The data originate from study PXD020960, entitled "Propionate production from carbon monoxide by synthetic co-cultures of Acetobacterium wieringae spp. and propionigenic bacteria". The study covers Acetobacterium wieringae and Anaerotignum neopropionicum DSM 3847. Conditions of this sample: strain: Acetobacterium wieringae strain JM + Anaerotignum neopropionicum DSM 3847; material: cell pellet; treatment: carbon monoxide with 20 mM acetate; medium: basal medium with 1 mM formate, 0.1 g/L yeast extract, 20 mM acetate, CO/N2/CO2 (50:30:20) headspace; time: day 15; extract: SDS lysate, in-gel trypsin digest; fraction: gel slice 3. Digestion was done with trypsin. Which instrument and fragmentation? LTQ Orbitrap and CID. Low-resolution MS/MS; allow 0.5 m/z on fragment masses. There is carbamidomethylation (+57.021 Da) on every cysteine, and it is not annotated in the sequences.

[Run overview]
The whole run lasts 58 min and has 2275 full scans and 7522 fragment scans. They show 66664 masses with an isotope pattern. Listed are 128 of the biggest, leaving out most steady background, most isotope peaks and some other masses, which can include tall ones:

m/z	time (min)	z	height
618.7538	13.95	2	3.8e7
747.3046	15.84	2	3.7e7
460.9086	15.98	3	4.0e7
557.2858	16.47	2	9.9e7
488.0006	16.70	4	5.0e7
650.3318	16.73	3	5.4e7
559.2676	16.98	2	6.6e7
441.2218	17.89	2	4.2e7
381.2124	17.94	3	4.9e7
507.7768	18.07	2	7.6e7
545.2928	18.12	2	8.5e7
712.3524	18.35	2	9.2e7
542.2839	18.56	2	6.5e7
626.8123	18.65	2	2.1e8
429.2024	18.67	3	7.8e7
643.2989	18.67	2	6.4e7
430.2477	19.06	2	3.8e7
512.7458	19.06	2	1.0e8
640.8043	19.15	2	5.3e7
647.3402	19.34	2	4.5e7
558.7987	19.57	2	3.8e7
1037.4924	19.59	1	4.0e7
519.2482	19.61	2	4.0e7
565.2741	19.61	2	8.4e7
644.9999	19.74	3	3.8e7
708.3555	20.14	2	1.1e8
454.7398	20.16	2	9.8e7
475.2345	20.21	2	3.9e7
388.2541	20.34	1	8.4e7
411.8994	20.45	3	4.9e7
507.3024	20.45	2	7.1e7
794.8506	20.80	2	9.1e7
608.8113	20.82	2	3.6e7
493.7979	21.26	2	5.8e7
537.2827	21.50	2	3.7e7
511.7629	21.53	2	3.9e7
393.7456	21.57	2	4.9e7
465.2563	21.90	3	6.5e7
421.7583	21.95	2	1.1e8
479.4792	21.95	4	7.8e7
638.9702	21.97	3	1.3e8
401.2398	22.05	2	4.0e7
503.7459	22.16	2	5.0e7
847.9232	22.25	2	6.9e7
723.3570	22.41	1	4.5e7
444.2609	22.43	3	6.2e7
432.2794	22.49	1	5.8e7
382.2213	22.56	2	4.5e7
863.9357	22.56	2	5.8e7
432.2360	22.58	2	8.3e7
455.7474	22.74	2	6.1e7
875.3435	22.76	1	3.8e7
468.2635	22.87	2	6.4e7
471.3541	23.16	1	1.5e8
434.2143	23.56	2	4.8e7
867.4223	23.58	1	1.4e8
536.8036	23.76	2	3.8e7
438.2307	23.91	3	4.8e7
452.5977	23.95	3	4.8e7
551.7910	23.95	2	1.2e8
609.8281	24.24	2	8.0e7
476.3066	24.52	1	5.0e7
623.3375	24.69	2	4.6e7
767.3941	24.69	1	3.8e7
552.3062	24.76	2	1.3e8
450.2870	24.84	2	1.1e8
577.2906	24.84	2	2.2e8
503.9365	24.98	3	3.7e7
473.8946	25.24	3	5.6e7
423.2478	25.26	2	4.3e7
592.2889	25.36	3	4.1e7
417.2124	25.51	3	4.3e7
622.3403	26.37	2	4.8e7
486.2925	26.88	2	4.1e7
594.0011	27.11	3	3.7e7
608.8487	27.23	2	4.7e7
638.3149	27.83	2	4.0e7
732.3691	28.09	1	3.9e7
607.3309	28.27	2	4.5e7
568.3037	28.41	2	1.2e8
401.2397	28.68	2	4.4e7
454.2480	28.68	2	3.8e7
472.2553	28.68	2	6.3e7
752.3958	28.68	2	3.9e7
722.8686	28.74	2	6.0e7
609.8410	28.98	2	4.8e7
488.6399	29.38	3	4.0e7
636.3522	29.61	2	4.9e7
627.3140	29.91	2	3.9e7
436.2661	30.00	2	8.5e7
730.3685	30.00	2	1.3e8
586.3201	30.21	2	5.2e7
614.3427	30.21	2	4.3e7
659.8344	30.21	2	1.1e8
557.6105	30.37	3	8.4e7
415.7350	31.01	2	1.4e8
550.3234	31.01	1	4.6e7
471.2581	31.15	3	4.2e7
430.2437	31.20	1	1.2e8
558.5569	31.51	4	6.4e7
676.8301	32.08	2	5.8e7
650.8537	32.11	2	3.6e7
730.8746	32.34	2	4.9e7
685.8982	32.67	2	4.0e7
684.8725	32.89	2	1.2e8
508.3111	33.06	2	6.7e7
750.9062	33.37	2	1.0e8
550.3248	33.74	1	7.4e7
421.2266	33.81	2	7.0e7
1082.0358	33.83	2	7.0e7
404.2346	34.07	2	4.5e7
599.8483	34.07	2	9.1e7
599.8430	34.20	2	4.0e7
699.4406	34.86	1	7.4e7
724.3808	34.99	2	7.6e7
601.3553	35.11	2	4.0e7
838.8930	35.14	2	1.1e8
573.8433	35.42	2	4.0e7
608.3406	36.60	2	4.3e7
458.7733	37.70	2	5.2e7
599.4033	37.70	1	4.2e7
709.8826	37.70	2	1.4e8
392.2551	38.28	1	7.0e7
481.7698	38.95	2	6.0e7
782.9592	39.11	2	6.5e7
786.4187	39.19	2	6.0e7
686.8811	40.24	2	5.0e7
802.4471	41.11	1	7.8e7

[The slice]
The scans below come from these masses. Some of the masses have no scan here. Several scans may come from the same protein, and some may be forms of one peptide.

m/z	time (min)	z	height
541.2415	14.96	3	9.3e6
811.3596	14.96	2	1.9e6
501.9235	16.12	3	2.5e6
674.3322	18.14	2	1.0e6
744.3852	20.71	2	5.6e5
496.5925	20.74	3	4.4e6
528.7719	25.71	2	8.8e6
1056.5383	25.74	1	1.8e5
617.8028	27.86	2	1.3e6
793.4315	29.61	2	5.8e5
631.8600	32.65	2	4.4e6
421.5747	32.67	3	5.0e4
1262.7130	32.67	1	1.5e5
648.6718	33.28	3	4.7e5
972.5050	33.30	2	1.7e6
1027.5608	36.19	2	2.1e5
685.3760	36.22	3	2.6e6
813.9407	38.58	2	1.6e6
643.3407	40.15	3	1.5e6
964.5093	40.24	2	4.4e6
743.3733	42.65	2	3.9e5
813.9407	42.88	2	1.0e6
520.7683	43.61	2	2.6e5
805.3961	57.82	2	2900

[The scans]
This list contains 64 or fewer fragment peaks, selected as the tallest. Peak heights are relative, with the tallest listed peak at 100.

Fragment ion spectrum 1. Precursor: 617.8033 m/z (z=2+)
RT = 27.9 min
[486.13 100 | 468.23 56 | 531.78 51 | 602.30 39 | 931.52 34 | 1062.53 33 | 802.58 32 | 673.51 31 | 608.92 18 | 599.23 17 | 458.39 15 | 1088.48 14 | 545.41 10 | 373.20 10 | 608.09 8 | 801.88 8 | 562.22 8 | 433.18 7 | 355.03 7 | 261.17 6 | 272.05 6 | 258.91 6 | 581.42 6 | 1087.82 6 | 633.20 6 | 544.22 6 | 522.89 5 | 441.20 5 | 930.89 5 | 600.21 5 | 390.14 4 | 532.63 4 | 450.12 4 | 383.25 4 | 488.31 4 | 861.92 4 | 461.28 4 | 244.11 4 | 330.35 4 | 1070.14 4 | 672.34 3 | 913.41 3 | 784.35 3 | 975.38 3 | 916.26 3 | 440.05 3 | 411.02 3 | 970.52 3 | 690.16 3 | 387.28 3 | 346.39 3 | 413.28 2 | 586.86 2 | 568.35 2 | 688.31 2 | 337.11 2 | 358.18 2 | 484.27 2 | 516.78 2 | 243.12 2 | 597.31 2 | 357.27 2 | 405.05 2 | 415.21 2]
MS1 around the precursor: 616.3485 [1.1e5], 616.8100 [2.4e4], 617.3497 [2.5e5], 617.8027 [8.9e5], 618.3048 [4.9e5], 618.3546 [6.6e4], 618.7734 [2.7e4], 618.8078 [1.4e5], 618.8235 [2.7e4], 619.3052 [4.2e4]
Candidates, best first: {"TAMEEAGGDLLK": 0.99}
From: 3-dehydroquinate dehydratase (aroD, A0A5D0WPI4, Acetobacterium wieringae)
Fragment matches:
373.20  y3
488.31  y4
545.41  y5
602.30  y6
673.51  y7
802.58  y8
931.52  y9
1062.53  y10
531.78  y10²⁺
433.18  b4
562.22  b5
633.20  b6
690.16  b7
975.38  b10
1088.48  b11
243.12  y2-NH3
784.35  y8-H2O
913.41  y9-H2O
415.21  b4-H2O
544.22  b5-H2O
672.34  b7-H2O
608.92  p-H2O²⁺

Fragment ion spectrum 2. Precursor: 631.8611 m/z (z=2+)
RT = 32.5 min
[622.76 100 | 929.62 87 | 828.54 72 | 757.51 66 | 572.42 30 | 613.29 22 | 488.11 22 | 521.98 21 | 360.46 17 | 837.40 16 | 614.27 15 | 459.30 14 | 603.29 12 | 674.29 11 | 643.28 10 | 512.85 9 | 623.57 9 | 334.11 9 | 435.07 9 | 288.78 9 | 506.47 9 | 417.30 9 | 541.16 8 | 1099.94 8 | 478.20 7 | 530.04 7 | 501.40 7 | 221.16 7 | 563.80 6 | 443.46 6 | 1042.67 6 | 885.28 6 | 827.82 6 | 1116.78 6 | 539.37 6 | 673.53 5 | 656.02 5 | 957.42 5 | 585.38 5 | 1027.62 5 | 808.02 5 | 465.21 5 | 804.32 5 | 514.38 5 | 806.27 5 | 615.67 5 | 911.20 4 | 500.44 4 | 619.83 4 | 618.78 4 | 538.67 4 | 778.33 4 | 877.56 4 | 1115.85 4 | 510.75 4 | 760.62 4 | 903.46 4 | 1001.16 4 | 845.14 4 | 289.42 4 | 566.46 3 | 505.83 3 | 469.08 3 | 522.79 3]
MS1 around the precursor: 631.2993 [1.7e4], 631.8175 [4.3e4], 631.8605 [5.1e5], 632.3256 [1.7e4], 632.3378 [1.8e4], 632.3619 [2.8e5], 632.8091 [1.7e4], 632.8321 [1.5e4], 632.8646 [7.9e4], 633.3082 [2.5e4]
Candidates, best first: {"YGLTANAIVAAAK": 0.99}
From: Transketolase family protein (LNN31_01860, A0ABY6HFL7, Acetobacterium wieringae)
Fragment matches:
289.42  y3
360.46  y4
459.30  y5
572.42  y6
643.28  y7
757.51  y8
828.54  y9
929.62  y10
1042.67  y11
521.98  y11²⁺
221.16  b2
334.11  b3
435.07  b4
506.47  b5
804.32  b8
903.46  b9
1116.78  b12
512.85  y11-H2O²⁺
417.30  b4-H2O
488.11  b5-H2O
603.29  b6-NH3
674.29  b7-NH3
1027.62  b11-H2O
478.20  a5
622.76  p-H2O²⁺

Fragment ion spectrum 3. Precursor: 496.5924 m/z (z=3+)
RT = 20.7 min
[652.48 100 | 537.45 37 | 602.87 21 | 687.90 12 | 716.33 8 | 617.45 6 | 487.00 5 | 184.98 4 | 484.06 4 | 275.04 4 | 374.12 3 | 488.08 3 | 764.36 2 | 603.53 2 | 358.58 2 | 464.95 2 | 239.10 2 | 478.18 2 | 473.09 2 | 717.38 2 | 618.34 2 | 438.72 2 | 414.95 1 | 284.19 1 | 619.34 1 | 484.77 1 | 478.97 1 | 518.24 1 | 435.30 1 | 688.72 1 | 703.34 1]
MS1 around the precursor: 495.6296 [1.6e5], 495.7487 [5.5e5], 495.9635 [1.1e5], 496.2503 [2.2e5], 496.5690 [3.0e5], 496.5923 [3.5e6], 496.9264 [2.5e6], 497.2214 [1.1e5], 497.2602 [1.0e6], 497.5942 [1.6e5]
Candidates, best first: {"LAVMPQSTDDVRR": 0.90}
From: 3-dehydroquinate dehydratase (aroD, A0A5D0WPI4, Acetobacterium wieringae)
Fragment matches:
537.45  y9²⁺
358.58  y9³⁺
602.87  y10²⁺
652.48  y11²⁺
687.90  y12²⁺
184.98  b2

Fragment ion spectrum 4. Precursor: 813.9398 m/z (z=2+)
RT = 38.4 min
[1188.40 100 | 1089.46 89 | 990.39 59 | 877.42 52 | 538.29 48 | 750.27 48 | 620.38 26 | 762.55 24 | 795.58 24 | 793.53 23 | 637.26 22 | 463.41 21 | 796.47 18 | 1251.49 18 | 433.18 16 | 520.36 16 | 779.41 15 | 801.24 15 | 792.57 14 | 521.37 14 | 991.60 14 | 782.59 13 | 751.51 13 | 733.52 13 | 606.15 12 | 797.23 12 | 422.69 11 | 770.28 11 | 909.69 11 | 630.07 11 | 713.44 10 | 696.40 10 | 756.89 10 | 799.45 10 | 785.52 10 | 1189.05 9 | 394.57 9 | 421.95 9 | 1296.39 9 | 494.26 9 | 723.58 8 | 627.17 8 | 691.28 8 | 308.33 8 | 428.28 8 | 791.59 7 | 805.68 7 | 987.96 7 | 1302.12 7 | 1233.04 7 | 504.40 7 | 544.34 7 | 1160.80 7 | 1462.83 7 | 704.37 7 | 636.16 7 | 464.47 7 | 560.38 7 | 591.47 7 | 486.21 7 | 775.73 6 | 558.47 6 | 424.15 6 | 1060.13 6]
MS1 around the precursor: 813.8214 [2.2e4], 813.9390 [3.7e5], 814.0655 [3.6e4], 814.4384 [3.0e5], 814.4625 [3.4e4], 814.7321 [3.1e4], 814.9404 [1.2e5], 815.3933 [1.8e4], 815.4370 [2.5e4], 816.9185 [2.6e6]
Candidates, best first: {"NPNLVVLDADLSGATK": 0.99}
From: Transketolase family protein (LNN31_01860, A0ABY6HFL7, Acetobacterium wieringae)
Fragment matches:
691.28  y7
877.42  y9
990.39  y10
1089.46  y11
1188.40  y12
756.89  y15²⁺
538.29  b5
637.26  b6
750.27  b7
1251.49  b12
421.95  b4-NH3
520.36  b5-H2O
620.38  b6-NH3
733.52  b7-NH3
1462.83  b15-H2O

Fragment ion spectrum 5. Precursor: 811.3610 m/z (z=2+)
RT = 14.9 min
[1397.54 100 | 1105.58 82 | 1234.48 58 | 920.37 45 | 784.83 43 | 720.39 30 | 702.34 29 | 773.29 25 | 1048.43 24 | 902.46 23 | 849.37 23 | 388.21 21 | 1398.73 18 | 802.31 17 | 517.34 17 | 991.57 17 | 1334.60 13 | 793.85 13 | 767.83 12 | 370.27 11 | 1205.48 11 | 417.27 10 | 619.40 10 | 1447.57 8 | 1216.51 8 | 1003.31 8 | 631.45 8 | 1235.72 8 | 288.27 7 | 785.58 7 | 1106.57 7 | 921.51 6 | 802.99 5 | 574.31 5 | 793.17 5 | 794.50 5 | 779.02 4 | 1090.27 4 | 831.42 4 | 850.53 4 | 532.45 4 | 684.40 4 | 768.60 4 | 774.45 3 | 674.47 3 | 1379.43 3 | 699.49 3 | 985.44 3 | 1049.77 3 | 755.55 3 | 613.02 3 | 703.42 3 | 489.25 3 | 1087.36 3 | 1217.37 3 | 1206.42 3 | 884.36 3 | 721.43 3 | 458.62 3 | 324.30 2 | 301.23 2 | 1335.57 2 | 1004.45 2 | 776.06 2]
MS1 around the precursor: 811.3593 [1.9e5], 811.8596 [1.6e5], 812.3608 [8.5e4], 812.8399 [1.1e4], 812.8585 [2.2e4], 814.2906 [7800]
Candidates, best first: {"SHYEGGAAETSDEIR": 0.99}
From: 3-dehydroquinate dehydratase (aroD, A0A5D0WPI4, Acetobacterium wieringae)
Fragment matches:
288.27  y2
417.27  y3
532.45  y4
619.40  y5
720.39  y6
849.37  y7
920.37  y8
991.57  y9
1048.43  y10
1105.58  y11
1234.48  y12
1397.54  y13
699.49  y13²⁺
767.83  y14²⁺
388.21  b3
517.34  b4
574.31  b5
631.45  b6
702.34  b7
773.29  b8
902.46  b9
1003.31  b10
1205.48  b12
1334.60  b13
1447.57  b14
831.42  y7-H2O
1216.51  y12-H2O
370.27  b3-H2O
684.40  b7-H2O
884.36  b9-H2O
985.44  b10-H2O
489.25  a4
802.31  p-H2O²⁺
721.43  y6 M+1
774.45  b8 M+1
850.53  y7 M+1
921.51  y8 M+1
1004.45  b10 M+1
1106.57  y11 M+1
1206.42  b12 M+1
1217.37  y12-H2O M+1
1335.57  b13 M+1
1398.73  y13 M+1

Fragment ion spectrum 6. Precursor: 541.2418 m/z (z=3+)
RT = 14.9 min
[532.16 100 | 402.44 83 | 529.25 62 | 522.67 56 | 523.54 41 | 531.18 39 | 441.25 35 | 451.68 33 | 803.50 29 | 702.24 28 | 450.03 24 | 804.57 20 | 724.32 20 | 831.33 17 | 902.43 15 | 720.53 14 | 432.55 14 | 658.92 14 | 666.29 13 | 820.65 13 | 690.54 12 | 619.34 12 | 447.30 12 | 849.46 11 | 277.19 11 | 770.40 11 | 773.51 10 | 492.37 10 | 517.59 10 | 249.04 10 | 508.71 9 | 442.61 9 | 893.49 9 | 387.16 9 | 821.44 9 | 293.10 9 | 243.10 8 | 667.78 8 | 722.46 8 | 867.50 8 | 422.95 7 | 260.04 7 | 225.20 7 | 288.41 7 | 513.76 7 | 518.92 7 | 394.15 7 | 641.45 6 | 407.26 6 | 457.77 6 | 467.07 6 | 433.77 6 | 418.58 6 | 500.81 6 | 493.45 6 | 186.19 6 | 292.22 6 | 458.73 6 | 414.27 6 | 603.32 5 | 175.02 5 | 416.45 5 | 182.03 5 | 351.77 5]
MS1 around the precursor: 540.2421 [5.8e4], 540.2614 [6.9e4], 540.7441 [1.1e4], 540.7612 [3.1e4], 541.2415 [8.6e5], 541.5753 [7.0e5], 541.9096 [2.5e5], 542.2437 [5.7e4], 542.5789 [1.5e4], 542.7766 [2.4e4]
Same neutral mass as scan 5, at another charge and at about the same time. Shared peaks include that scan's b7, b8, b9, y2, y4, y5, y6 and y7.
Candidates, best first: {"SHYEGGAAETSDEIR": 0.99}
From: 3-dehydroquinate dehydratase (aroD, A0A5D0WPI4, Acetobacterium wieringae)
Fragment matches:
175.02  y1
288.41  y2
532.16  y4
619.34  y5
720.53  y6
849.46  y7
225.20  b2
702.24  b7
773.51  b8
387.16  b8²⁺
902.43  b9
451.68  b9²⁺
667.78  b13²⁺
724.32  b14²⁺
690.54  y13-H2O²⁺
658.92  b13-H2O²⁺

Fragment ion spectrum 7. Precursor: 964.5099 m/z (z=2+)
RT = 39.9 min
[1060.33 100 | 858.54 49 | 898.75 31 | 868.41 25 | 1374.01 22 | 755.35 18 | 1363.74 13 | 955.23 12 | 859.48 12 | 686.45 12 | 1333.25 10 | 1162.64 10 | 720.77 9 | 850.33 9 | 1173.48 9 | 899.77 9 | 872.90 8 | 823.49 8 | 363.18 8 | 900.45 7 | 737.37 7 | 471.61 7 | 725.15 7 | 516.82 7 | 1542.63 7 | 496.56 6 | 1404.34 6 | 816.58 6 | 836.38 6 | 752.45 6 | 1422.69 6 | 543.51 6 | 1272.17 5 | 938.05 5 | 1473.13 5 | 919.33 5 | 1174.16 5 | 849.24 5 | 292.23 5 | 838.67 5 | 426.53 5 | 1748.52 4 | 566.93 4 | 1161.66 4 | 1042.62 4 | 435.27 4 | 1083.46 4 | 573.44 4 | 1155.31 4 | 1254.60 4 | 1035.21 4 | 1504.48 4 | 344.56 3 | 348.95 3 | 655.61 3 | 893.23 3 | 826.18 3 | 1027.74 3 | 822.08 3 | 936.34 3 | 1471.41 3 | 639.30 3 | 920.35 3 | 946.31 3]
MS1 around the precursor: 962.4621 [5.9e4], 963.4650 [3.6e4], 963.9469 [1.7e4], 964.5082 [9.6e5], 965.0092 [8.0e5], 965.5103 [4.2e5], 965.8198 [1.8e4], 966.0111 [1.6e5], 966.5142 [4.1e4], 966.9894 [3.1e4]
Candidates, best first: {"VLPNMTVLSPADAIETEK": 0.90}
From: Transketolase family protein (LNN31_01860, A0ABY6HFL7, Acetobacterium wieringae)
Fragment matches:
1060.33  y10
1173.48  y11
858.54  y16²⁺
755.35  b7
868.41  b8
1422.69  b14
1254.60  y12-H2O
292.23  b3-H2O
639.30  b6-NH3
737.37  b7-H2O
850.33  b8-H2O

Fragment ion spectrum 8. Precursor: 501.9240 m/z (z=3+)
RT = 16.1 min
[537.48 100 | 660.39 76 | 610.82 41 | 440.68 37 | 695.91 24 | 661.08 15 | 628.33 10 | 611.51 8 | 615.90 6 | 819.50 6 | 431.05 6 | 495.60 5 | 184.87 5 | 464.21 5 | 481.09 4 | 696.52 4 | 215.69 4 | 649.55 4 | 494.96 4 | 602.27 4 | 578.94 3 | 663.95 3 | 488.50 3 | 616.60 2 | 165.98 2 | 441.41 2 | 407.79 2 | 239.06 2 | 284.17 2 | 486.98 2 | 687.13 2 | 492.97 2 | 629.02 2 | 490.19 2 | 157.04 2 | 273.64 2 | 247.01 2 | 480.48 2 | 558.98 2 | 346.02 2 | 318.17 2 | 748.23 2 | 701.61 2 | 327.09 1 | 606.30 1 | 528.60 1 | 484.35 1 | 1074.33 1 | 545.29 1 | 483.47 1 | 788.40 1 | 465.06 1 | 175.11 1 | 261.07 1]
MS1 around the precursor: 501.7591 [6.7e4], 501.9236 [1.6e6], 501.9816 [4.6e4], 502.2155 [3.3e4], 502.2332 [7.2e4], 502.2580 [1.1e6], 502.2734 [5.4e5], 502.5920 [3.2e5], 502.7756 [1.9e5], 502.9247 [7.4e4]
Relative to scan 3, the neutral mass is about 15.99 Da heavier. Recurring here: that scan's b2. Shifted by that mass, divided by the ion's charge: scan 3's y10²⁺ to 610.82, y12²⁺ to 695.91.
Candidates, best first: {"LAVM[Oxidation]PQSTDDVRR": 0.99}
From: 3-dehydroquinate dehydratase (aroD, A0A5D0WPI4, Acetobacterium wieringae)
Fragment matches:
165.98  y2²⁺
215.69  y3²⁺
488.50  y8²⁺
610.82  y10²⁺
440.68  y11³⁺
695.91  y12²⁺
464.21  y12³⁺
184.87  b2
284.17  b3
431.05  b4
628.33  a6
537.48  y9²⁺ or b10²⁺
660.39  y11²⁺ or y5

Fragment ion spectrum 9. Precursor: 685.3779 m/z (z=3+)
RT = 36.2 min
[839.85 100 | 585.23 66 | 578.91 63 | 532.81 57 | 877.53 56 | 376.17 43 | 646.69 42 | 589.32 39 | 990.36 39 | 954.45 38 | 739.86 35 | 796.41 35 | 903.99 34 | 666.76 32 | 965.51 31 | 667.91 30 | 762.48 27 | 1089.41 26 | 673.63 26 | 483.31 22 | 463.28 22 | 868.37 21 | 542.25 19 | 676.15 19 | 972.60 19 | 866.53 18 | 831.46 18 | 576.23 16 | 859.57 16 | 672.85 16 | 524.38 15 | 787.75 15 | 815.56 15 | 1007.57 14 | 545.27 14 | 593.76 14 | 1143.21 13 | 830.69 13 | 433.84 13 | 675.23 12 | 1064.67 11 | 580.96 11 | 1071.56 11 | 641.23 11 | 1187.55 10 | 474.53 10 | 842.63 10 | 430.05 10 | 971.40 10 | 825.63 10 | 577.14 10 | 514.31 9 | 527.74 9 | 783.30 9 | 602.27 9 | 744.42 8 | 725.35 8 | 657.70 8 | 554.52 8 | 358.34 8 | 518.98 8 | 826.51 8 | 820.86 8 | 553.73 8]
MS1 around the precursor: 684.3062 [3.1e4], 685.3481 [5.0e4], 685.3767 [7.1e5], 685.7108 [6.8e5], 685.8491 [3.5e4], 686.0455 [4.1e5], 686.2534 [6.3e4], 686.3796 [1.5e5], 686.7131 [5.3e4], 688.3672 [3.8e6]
Compared with scan 4, this peptide measures about 427.25 Da heavier. Recurring here: that scan's y9, y10 and y11. Moved by the same mass: scan 4's b5 to 965.51 (b9 here), b6 to 1064.67 (b10 here).
Candidates, best first: {"LGEKNPNLVVLDADLSGATK": 0.99}
From: Transketolase family protein (LNN31_01860, A0ABY6HFL7, Acetobacterium wieringae)
Fragment matches:
376.17  y4
463.28  y5
576.23  y6
762.48  y8
877.53  y9
990.36  y10
1089.41  y11
545.27  y11²⁺
971.40  y19²⁺
542.25  b5
866.53  b8
433.84  b8²⁺
965.51  b9
483.31  b9²⁺
1064.67  b10
532.81  b10²⁺
589.32  b11²⁺
646.69  b12²⁺
739.86  b14²⁺
796.41  b15²⁺
839.85  b16²⁺
868.37  b17²⁺
903.99  b18²⁺
954.45  b19²⁺
744.42  y8-H2O
514.31  a5

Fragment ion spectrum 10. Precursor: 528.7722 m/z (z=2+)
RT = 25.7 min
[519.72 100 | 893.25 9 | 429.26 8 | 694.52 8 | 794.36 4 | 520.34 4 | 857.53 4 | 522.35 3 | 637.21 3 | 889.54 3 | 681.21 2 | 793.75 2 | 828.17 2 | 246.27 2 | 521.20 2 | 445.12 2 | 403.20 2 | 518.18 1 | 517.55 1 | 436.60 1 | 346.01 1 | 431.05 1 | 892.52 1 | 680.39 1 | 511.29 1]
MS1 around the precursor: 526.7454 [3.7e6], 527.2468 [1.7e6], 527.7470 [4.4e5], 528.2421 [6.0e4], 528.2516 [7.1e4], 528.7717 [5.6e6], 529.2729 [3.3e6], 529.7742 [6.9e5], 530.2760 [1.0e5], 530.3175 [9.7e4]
Candidates, best first: {"QAYGDYLVK": 0.99}
From: Transketolase family protein (LNN31_01860, A0ABY6HFL7, Acetobacterium wieringae)
Fragment matches:
246.27  y2
522.35  y4
694.52  y6
857.53  y7
429.26  y7²⁺
680.39  b6-H2O
681.21  b6-NH3
794.36  b7-NH3
892.52  b8-H2O
519.72  p-H2O²⁺

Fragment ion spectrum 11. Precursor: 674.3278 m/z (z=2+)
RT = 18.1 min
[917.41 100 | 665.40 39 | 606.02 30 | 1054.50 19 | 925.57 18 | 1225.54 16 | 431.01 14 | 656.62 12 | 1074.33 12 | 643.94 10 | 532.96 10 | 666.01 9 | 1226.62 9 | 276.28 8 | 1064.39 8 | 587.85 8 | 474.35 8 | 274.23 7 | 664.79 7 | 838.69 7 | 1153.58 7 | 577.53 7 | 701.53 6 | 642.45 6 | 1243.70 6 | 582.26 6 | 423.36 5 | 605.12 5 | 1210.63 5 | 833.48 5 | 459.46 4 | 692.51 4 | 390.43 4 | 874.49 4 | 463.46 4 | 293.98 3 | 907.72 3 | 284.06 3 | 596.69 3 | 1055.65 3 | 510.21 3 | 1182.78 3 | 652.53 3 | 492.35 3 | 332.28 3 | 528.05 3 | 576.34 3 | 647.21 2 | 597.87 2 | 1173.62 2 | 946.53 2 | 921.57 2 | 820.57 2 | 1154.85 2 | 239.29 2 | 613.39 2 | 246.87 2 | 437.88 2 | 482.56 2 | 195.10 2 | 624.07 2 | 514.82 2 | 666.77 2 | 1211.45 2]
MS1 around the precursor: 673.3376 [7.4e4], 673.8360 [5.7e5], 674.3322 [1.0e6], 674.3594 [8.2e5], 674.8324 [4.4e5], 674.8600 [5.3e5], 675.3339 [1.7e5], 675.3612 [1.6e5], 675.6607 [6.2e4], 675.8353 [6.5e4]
Relative to scan 8, this peptide measures about 156.11 Da lighter. Shared peaks include that scan's b3 and b4. Moved by the same mass, divided by the ion's charge: that scan's y10²⁺ to 532.96 (y9²⁺ here).
Candidates, best first: {"LAVM[Oxidation]PQSTDDVR": 0.90}
From: 3-dehydroquinate dehydratase (aroD, A0A5D0WPI4, Acetobacterium wieringae)
Fragment matches:
274.23  y2
605.12  y5
917.41  y8
1064.39  y9
532.96  y9²⁺
582.26  y10²⁺
284.06  b3
431.01  b4
528.05  b5
1074.33  b10
1173.62  b11
510.21  b5-H2O
665.40  p-H2O²⁺

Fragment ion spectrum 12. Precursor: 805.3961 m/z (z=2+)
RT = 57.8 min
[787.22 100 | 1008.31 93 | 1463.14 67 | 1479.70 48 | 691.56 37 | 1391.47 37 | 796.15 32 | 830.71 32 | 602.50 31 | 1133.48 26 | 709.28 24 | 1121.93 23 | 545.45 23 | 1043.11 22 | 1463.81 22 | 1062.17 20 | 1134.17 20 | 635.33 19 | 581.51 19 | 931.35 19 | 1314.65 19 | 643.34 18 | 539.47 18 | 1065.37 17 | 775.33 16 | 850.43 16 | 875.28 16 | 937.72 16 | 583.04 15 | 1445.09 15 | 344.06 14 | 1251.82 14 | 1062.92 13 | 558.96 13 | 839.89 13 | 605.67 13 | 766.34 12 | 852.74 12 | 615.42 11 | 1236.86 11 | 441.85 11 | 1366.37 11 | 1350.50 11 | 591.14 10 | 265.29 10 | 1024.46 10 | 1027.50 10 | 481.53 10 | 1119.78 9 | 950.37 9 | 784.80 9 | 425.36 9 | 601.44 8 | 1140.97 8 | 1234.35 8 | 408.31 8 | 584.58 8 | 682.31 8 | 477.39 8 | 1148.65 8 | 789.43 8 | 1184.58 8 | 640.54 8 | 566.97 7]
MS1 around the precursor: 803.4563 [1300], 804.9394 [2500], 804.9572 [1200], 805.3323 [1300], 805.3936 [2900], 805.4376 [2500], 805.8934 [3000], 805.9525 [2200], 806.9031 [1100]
Relative to scan 1, this peptide measures about 375.19 Da heavier. Recurring here: that scan's y5, y6 and y9. Shifted by that mass: scan 1's b6 to 1008.31 (b9 here), b7 to 1065.37 (b10 here), b10 to 1350.50 (b13 here).
Candidates, best first: {"DIFTAMEEAGGDLLK": 0.99}
From: 3-dehydroquinate dehydratase (aroD, A0A5D0WPI4, Acetobacterium wieringae)
Fragment matches:
545.45  y5
602.50  y6
931.35  y9
1133.48  y11
566.97  y11²⁺
1234.35  y12
691.56  y13²⁺
477.39  b4
1008.31  b9
1065.37  b10
1350.50  b13
796.15  p-H2O²⁺

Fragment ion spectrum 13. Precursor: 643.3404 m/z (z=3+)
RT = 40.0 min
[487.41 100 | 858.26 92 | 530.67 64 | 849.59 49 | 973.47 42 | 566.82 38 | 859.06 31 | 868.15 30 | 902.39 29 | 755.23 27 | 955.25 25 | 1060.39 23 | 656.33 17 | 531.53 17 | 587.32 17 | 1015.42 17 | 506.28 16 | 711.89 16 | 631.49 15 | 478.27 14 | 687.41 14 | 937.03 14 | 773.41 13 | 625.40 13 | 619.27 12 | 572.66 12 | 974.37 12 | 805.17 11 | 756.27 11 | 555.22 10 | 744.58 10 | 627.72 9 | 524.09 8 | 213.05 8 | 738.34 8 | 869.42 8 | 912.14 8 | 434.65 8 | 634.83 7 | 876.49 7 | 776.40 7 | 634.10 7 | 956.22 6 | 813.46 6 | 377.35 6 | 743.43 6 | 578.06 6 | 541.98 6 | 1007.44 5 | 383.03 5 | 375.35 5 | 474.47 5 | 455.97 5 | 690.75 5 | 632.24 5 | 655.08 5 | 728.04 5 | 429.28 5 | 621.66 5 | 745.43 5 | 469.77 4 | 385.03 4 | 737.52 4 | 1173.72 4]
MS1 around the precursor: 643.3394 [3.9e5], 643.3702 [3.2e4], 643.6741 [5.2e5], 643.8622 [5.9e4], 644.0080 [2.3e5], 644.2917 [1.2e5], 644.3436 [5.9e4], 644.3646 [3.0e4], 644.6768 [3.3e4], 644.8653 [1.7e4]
Same neutral mass as scan 7, in a different charge state and at about the same time. The peaks in common include scan 7's b7, y10, y11 and y16²⁺.
Candidates, best first: {"VLPNMTVLSPADAIETEK": 0.99}
From: Transketolase family protein (LNN31_01860, A0ABY6HFL7, Acetobacterium wieringae)
Fragment matches:
506.28  y4
619.27  y5
805.17  y7
876.49  y8
973.47  y9
487.41  y9²⁺
1060.39  y10
530.67  y10²⁺
1173.72  y11
587.32  y11²⁺
687.41  y13²⁺
858.26  y16²⁺
213.05  b2
555.22  b5
656.33  b6
755.23  b7
711.89  b14²⁺
776.40  b15²⁺
627.72  y12-H2O²⁺
849.59  y16-H2O²⁺
738.34  b7-NH3
478.27  b9²⁺ or y9-H2O²⁺
756.27  b7 M+1
974.37  y9 M+1

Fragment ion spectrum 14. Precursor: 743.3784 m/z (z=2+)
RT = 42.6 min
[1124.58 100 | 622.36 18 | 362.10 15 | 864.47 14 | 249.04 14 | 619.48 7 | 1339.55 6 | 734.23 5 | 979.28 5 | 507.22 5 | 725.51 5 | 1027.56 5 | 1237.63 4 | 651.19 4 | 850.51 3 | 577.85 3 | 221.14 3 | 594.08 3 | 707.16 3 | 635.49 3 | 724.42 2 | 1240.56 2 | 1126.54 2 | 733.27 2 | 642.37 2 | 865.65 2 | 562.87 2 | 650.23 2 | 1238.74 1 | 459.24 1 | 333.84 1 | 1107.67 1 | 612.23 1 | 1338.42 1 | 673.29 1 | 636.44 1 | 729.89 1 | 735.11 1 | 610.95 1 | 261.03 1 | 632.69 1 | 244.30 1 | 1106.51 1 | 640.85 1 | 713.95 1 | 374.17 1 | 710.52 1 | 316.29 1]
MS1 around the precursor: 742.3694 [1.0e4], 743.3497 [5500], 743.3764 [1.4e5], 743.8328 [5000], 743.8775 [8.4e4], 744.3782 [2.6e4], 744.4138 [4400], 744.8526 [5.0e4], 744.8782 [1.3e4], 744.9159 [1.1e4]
Candidates, best first: no confident match

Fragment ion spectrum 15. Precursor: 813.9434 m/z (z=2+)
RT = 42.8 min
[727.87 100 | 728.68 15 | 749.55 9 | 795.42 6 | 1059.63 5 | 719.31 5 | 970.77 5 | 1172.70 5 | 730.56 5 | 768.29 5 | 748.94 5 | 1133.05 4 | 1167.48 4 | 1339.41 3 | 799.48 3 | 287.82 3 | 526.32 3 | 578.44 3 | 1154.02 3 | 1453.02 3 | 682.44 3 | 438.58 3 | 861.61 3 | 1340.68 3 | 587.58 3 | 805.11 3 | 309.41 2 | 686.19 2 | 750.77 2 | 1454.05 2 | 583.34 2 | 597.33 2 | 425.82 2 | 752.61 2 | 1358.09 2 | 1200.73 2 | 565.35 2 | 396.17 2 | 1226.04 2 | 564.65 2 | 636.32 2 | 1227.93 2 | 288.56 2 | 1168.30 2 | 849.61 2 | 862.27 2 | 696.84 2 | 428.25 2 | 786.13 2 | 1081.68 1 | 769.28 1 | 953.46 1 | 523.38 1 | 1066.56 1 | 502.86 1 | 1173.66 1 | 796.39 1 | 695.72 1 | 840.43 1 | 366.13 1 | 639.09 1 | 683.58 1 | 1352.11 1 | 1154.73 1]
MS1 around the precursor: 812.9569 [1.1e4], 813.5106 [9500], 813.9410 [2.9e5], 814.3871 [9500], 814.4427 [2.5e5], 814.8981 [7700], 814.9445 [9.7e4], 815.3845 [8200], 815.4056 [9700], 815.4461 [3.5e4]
Candidates, best first: {"TAPGQLSLEEVVDLR": 0.99}
From: 3-dehydroquinate dehydratase (aroD, A0A5D0WPI4, Acetobacterium wieringae)
Fragment matches:
730.56  y6
1059.63  y9
1172.70  y10
727.87  y13²⁺
768.29  b8
583.34  y5-H2O
1340.68  y12-NH3
805.11  p-H2O²⁺
769.28  b8 M+1
1173.66  y10 M+1

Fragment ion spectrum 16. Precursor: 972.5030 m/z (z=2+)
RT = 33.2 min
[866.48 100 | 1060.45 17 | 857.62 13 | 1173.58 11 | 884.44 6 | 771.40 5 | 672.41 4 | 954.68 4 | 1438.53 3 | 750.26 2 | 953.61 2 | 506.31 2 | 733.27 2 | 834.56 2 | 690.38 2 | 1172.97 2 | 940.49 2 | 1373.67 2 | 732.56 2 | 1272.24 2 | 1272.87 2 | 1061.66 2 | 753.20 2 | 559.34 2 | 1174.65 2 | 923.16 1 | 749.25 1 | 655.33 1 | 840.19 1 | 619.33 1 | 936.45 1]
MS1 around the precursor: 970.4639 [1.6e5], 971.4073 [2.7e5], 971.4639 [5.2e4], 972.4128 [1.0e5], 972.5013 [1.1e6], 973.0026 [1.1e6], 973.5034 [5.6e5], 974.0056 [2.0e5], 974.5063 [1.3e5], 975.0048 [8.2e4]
Compared with scan 7, the neutral mass is about 15.99 Da heavier. Shared peaks include that scan's y10 and y11. Moved by the same mass: scan 7's b7 to 771.40, b8 to 884.44.
Candidates, best first: {"VLPNM[Oxidation]TVLSPADAIETEK": 0.99}
From: Transketolase family protein (LNN31_01860, A0ABY6HFL7, Acetobacterium wieringae)
Fragment matches:
506.31  y4
619.33  y5
690.38  y6
1060.45  y10
1173.58  y11
771.40  b7
884.44  b8
857.62  y16-H2O²⁺
655.33  b6-NH3
953.61  b9-H2O
866.48  b8-H2O or y16²⁺
1174.65  y11 M+1

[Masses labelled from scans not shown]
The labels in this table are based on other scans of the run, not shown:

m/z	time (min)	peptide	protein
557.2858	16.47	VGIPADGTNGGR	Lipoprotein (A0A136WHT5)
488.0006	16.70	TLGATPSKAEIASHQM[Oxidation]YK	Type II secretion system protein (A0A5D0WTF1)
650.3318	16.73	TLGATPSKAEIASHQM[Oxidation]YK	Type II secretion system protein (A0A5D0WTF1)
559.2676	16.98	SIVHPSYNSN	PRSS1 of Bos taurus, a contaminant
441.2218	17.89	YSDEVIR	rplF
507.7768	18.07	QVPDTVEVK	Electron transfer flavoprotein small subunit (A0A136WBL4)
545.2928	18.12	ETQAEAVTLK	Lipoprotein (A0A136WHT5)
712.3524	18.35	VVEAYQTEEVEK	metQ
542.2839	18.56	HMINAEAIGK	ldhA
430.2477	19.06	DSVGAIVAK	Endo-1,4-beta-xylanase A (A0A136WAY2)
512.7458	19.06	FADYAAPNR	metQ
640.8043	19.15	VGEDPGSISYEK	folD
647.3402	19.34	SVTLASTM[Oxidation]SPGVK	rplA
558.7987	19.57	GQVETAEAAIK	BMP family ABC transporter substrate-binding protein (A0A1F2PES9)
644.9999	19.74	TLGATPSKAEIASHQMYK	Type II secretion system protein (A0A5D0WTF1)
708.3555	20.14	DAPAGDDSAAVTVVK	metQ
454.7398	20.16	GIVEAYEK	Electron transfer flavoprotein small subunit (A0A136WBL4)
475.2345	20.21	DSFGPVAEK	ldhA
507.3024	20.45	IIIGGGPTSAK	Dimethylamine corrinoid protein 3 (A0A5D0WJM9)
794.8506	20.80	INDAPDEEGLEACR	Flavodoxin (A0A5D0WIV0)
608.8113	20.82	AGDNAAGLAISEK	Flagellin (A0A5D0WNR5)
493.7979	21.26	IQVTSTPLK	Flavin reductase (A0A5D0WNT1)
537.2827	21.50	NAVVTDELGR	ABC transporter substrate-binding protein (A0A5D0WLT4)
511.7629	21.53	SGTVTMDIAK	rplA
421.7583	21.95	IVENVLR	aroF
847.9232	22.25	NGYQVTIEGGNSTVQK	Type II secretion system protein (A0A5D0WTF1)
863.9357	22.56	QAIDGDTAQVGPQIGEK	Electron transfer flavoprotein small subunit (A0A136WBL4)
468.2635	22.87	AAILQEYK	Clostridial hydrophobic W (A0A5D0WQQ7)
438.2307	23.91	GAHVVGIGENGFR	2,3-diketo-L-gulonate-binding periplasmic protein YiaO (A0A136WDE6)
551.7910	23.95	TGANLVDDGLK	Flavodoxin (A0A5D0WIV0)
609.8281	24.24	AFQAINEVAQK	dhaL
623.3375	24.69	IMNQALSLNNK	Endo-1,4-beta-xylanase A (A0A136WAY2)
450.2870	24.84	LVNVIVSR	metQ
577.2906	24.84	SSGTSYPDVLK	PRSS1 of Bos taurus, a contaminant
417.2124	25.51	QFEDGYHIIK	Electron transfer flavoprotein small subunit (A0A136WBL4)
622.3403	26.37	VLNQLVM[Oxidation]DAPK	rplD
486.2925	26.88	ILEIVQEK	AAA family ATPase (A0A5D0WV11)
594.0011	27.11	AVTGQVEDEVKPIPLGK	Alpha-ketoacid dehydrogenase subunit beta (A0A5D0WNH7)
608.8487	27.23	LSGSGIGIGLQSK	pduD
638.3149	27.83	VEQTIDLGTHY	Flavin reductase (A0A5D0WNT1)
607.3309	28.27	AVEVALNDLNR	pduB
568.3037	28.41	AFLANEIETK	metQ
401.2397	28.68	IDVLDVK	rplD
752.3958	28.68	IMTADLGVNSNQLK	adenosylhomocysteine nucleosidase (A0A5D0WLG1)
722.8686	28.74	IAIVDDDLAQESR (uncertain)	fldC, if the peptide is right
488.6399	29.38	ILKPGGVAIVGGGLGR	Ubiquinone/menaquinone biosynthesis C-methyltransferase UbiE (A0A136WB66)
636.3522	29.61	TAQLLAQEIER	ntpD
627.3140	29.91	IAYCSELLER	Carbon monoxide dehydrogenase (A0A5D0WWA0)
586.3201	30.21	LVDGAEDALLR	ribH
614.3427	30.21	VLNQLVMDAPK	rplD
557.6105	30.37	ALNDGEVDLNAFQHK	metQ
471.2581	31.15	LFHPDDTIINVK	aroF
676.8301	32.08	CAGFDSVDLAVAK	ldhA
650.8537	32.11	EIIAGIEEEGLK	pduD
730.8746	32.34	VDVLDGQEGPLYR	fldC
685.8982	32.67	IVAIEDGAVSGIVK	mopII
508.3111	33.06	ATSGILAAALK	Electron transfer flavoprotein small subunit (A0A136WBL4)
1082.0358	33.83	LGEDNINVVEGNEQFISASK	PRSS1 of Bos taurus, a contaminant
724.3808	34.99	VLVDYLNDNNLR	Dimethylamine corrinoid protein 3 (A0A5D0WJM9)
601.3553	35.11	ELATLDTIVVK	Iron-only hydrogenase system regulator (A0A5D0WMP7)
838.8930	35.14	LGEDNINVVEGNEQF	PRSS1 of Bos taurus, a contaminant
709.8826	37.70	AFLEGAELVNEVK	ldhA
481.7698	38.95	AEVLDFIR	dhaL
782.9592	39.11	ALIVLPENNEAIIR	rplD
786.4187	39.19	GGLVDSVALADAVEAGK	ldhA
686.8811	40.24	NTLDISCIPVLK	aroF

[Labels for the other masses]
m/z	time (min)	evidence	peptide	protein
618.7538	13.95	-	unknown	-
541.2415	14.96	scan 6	SHYEGGAAETSDEIR	aroD
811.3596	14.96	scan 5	SHYEGGAAETSDEIR	aroD
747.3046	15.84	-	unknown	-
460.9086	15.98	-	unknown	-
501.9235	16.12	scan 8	LAVM[Oxidation]PQSTDDVRR	aroD
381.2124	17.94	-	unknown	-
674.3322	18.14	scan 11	LAVM[Oxidation]PQSTDDVR	aroD
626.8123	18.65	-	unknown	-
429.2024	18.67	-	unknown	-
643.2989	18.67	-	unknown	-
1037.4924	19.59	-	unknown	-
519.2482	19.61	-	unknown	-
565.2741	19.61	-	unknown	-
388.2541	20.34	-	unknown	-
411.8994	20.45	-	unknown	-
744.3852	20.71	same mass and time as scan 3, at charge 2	LAVMPQSTDDVRR	aroD
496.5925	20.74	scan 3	LAVMPQSTDDVRR	aroD
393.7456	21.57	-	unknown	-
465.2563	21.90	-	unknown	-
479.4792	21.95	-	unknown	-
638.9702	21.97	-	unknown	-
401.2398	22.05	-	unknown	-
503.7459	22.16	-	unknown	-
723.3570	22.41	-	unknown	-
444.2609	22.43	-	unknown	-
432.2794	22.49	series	likely a PEG-type polymer or detergent, in a series with steps of C2H4O	-
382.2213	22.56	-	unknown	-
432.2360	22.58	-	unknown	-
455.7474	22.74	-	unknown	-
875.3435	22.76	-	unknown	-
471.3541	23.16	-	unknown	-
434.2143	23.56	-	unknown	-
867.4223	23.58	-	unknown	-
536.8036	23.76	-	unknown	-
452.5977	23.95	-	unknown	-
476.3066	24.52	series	likely a PEG-type polymer or detergent, in a series with steps of C2H4O	-
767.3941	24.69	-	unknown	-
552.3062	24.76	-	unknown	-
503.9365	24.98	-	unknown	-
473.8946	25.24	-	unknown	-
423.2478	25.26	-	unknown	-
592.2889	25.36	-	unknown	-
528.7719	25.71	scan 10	QAYGDYLVK	Transketolase family protein (A0ABY6HFL7)
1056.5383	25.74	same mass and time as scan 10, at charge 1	QAYGDYLVK	Transketolase family protein (A0ABY6HFL7)
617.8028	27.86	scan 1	TAMEEAGGDLLK	aroD
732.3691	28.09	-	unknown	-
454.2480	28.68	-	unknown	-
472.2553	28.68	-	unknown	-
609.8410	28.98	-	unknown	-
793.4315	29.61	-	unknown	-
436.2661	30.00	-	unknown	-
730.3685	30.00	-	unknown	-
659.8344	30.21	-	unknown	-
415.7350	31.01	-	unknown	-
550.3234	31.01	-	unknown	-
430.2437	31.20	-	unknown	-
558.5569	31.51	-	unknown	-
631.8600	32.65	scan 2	YGLTANAIVAAAK	Transketolase family protein (A0ABY6HFL7)
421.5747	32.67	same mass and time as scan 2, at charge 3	YGLTANAIVAAAK	Transketolase family protein (A0ABY6HFL7)
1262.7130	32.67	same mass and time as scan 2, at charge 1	YGLTANAIVAAAK	Transketolase family protein (A0ABY6HFL7)
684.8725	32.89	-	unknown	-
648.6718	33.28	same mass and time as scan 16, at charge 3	VLPNM[Oxidation]TVLSPADAIETEK	Transketolase family protein (A0ABY6HFL7)
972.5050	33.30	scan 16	VLPNM[Oxidation]TVLSPADAIETEK	Transketolase family protein (A0ABY6HFL7)
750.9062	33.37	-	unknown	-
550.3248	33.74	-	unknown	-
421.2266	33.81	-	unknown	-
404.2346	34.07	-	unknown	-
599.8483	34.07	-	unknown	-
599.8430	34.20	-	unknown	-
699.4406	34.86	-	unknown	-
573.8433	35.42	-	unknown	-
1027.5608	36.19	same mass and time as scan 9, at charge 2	LGEKNPNLVVLDADLSGATK	Transketolase family protein (A0ABY6HFL7)
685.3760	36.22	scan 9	LGEKNPNLVVLDADLSGATK	Transketolase family protein (A0ABY6HFL7)
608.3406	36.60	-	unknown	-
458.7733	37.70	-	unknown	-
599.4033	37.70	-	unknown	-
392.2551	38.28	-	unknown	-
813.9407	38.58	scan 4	NPNLVVLDADLSGATK	Transketolase family protein (A0ABY6HFL7)
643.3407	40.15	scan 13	VLPNMTVLSPADAIETEK	Transketolase family protein (A0ABY6HFL7)
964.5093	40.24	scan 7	VLPNMTVLSPADAIETEK	Transketolase family protein (A0ABY6HFL7)
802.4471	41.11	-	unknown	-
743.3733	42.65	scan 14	unknown	-
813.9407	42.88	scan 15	TAPGQLSLEEVVDLR	aroD
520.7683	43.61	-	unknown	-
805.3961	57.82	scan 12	DIFTAMEEAGGDLLK	aroD

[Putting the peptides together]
- Scans 1, 3, 5, 6, 8, 11, 12 and 15: 6 peptides of 3-dehydroquinate dehydratase (aroD, A0A5D0WPI4, Acetobacterium wieringae). These scans cover residues 99-113, 172-199 and 247-261 of its 267 residues.
- Scans 2, 4, 7, 9, 10, 13 and 16: 5 peptides of Transketolase family protein (LNN31_01860, A0ABY6HFL7, Acetobacterium wieringae). These scans cover residues 9-37, 130-147 and 294-306 of its 312 residues.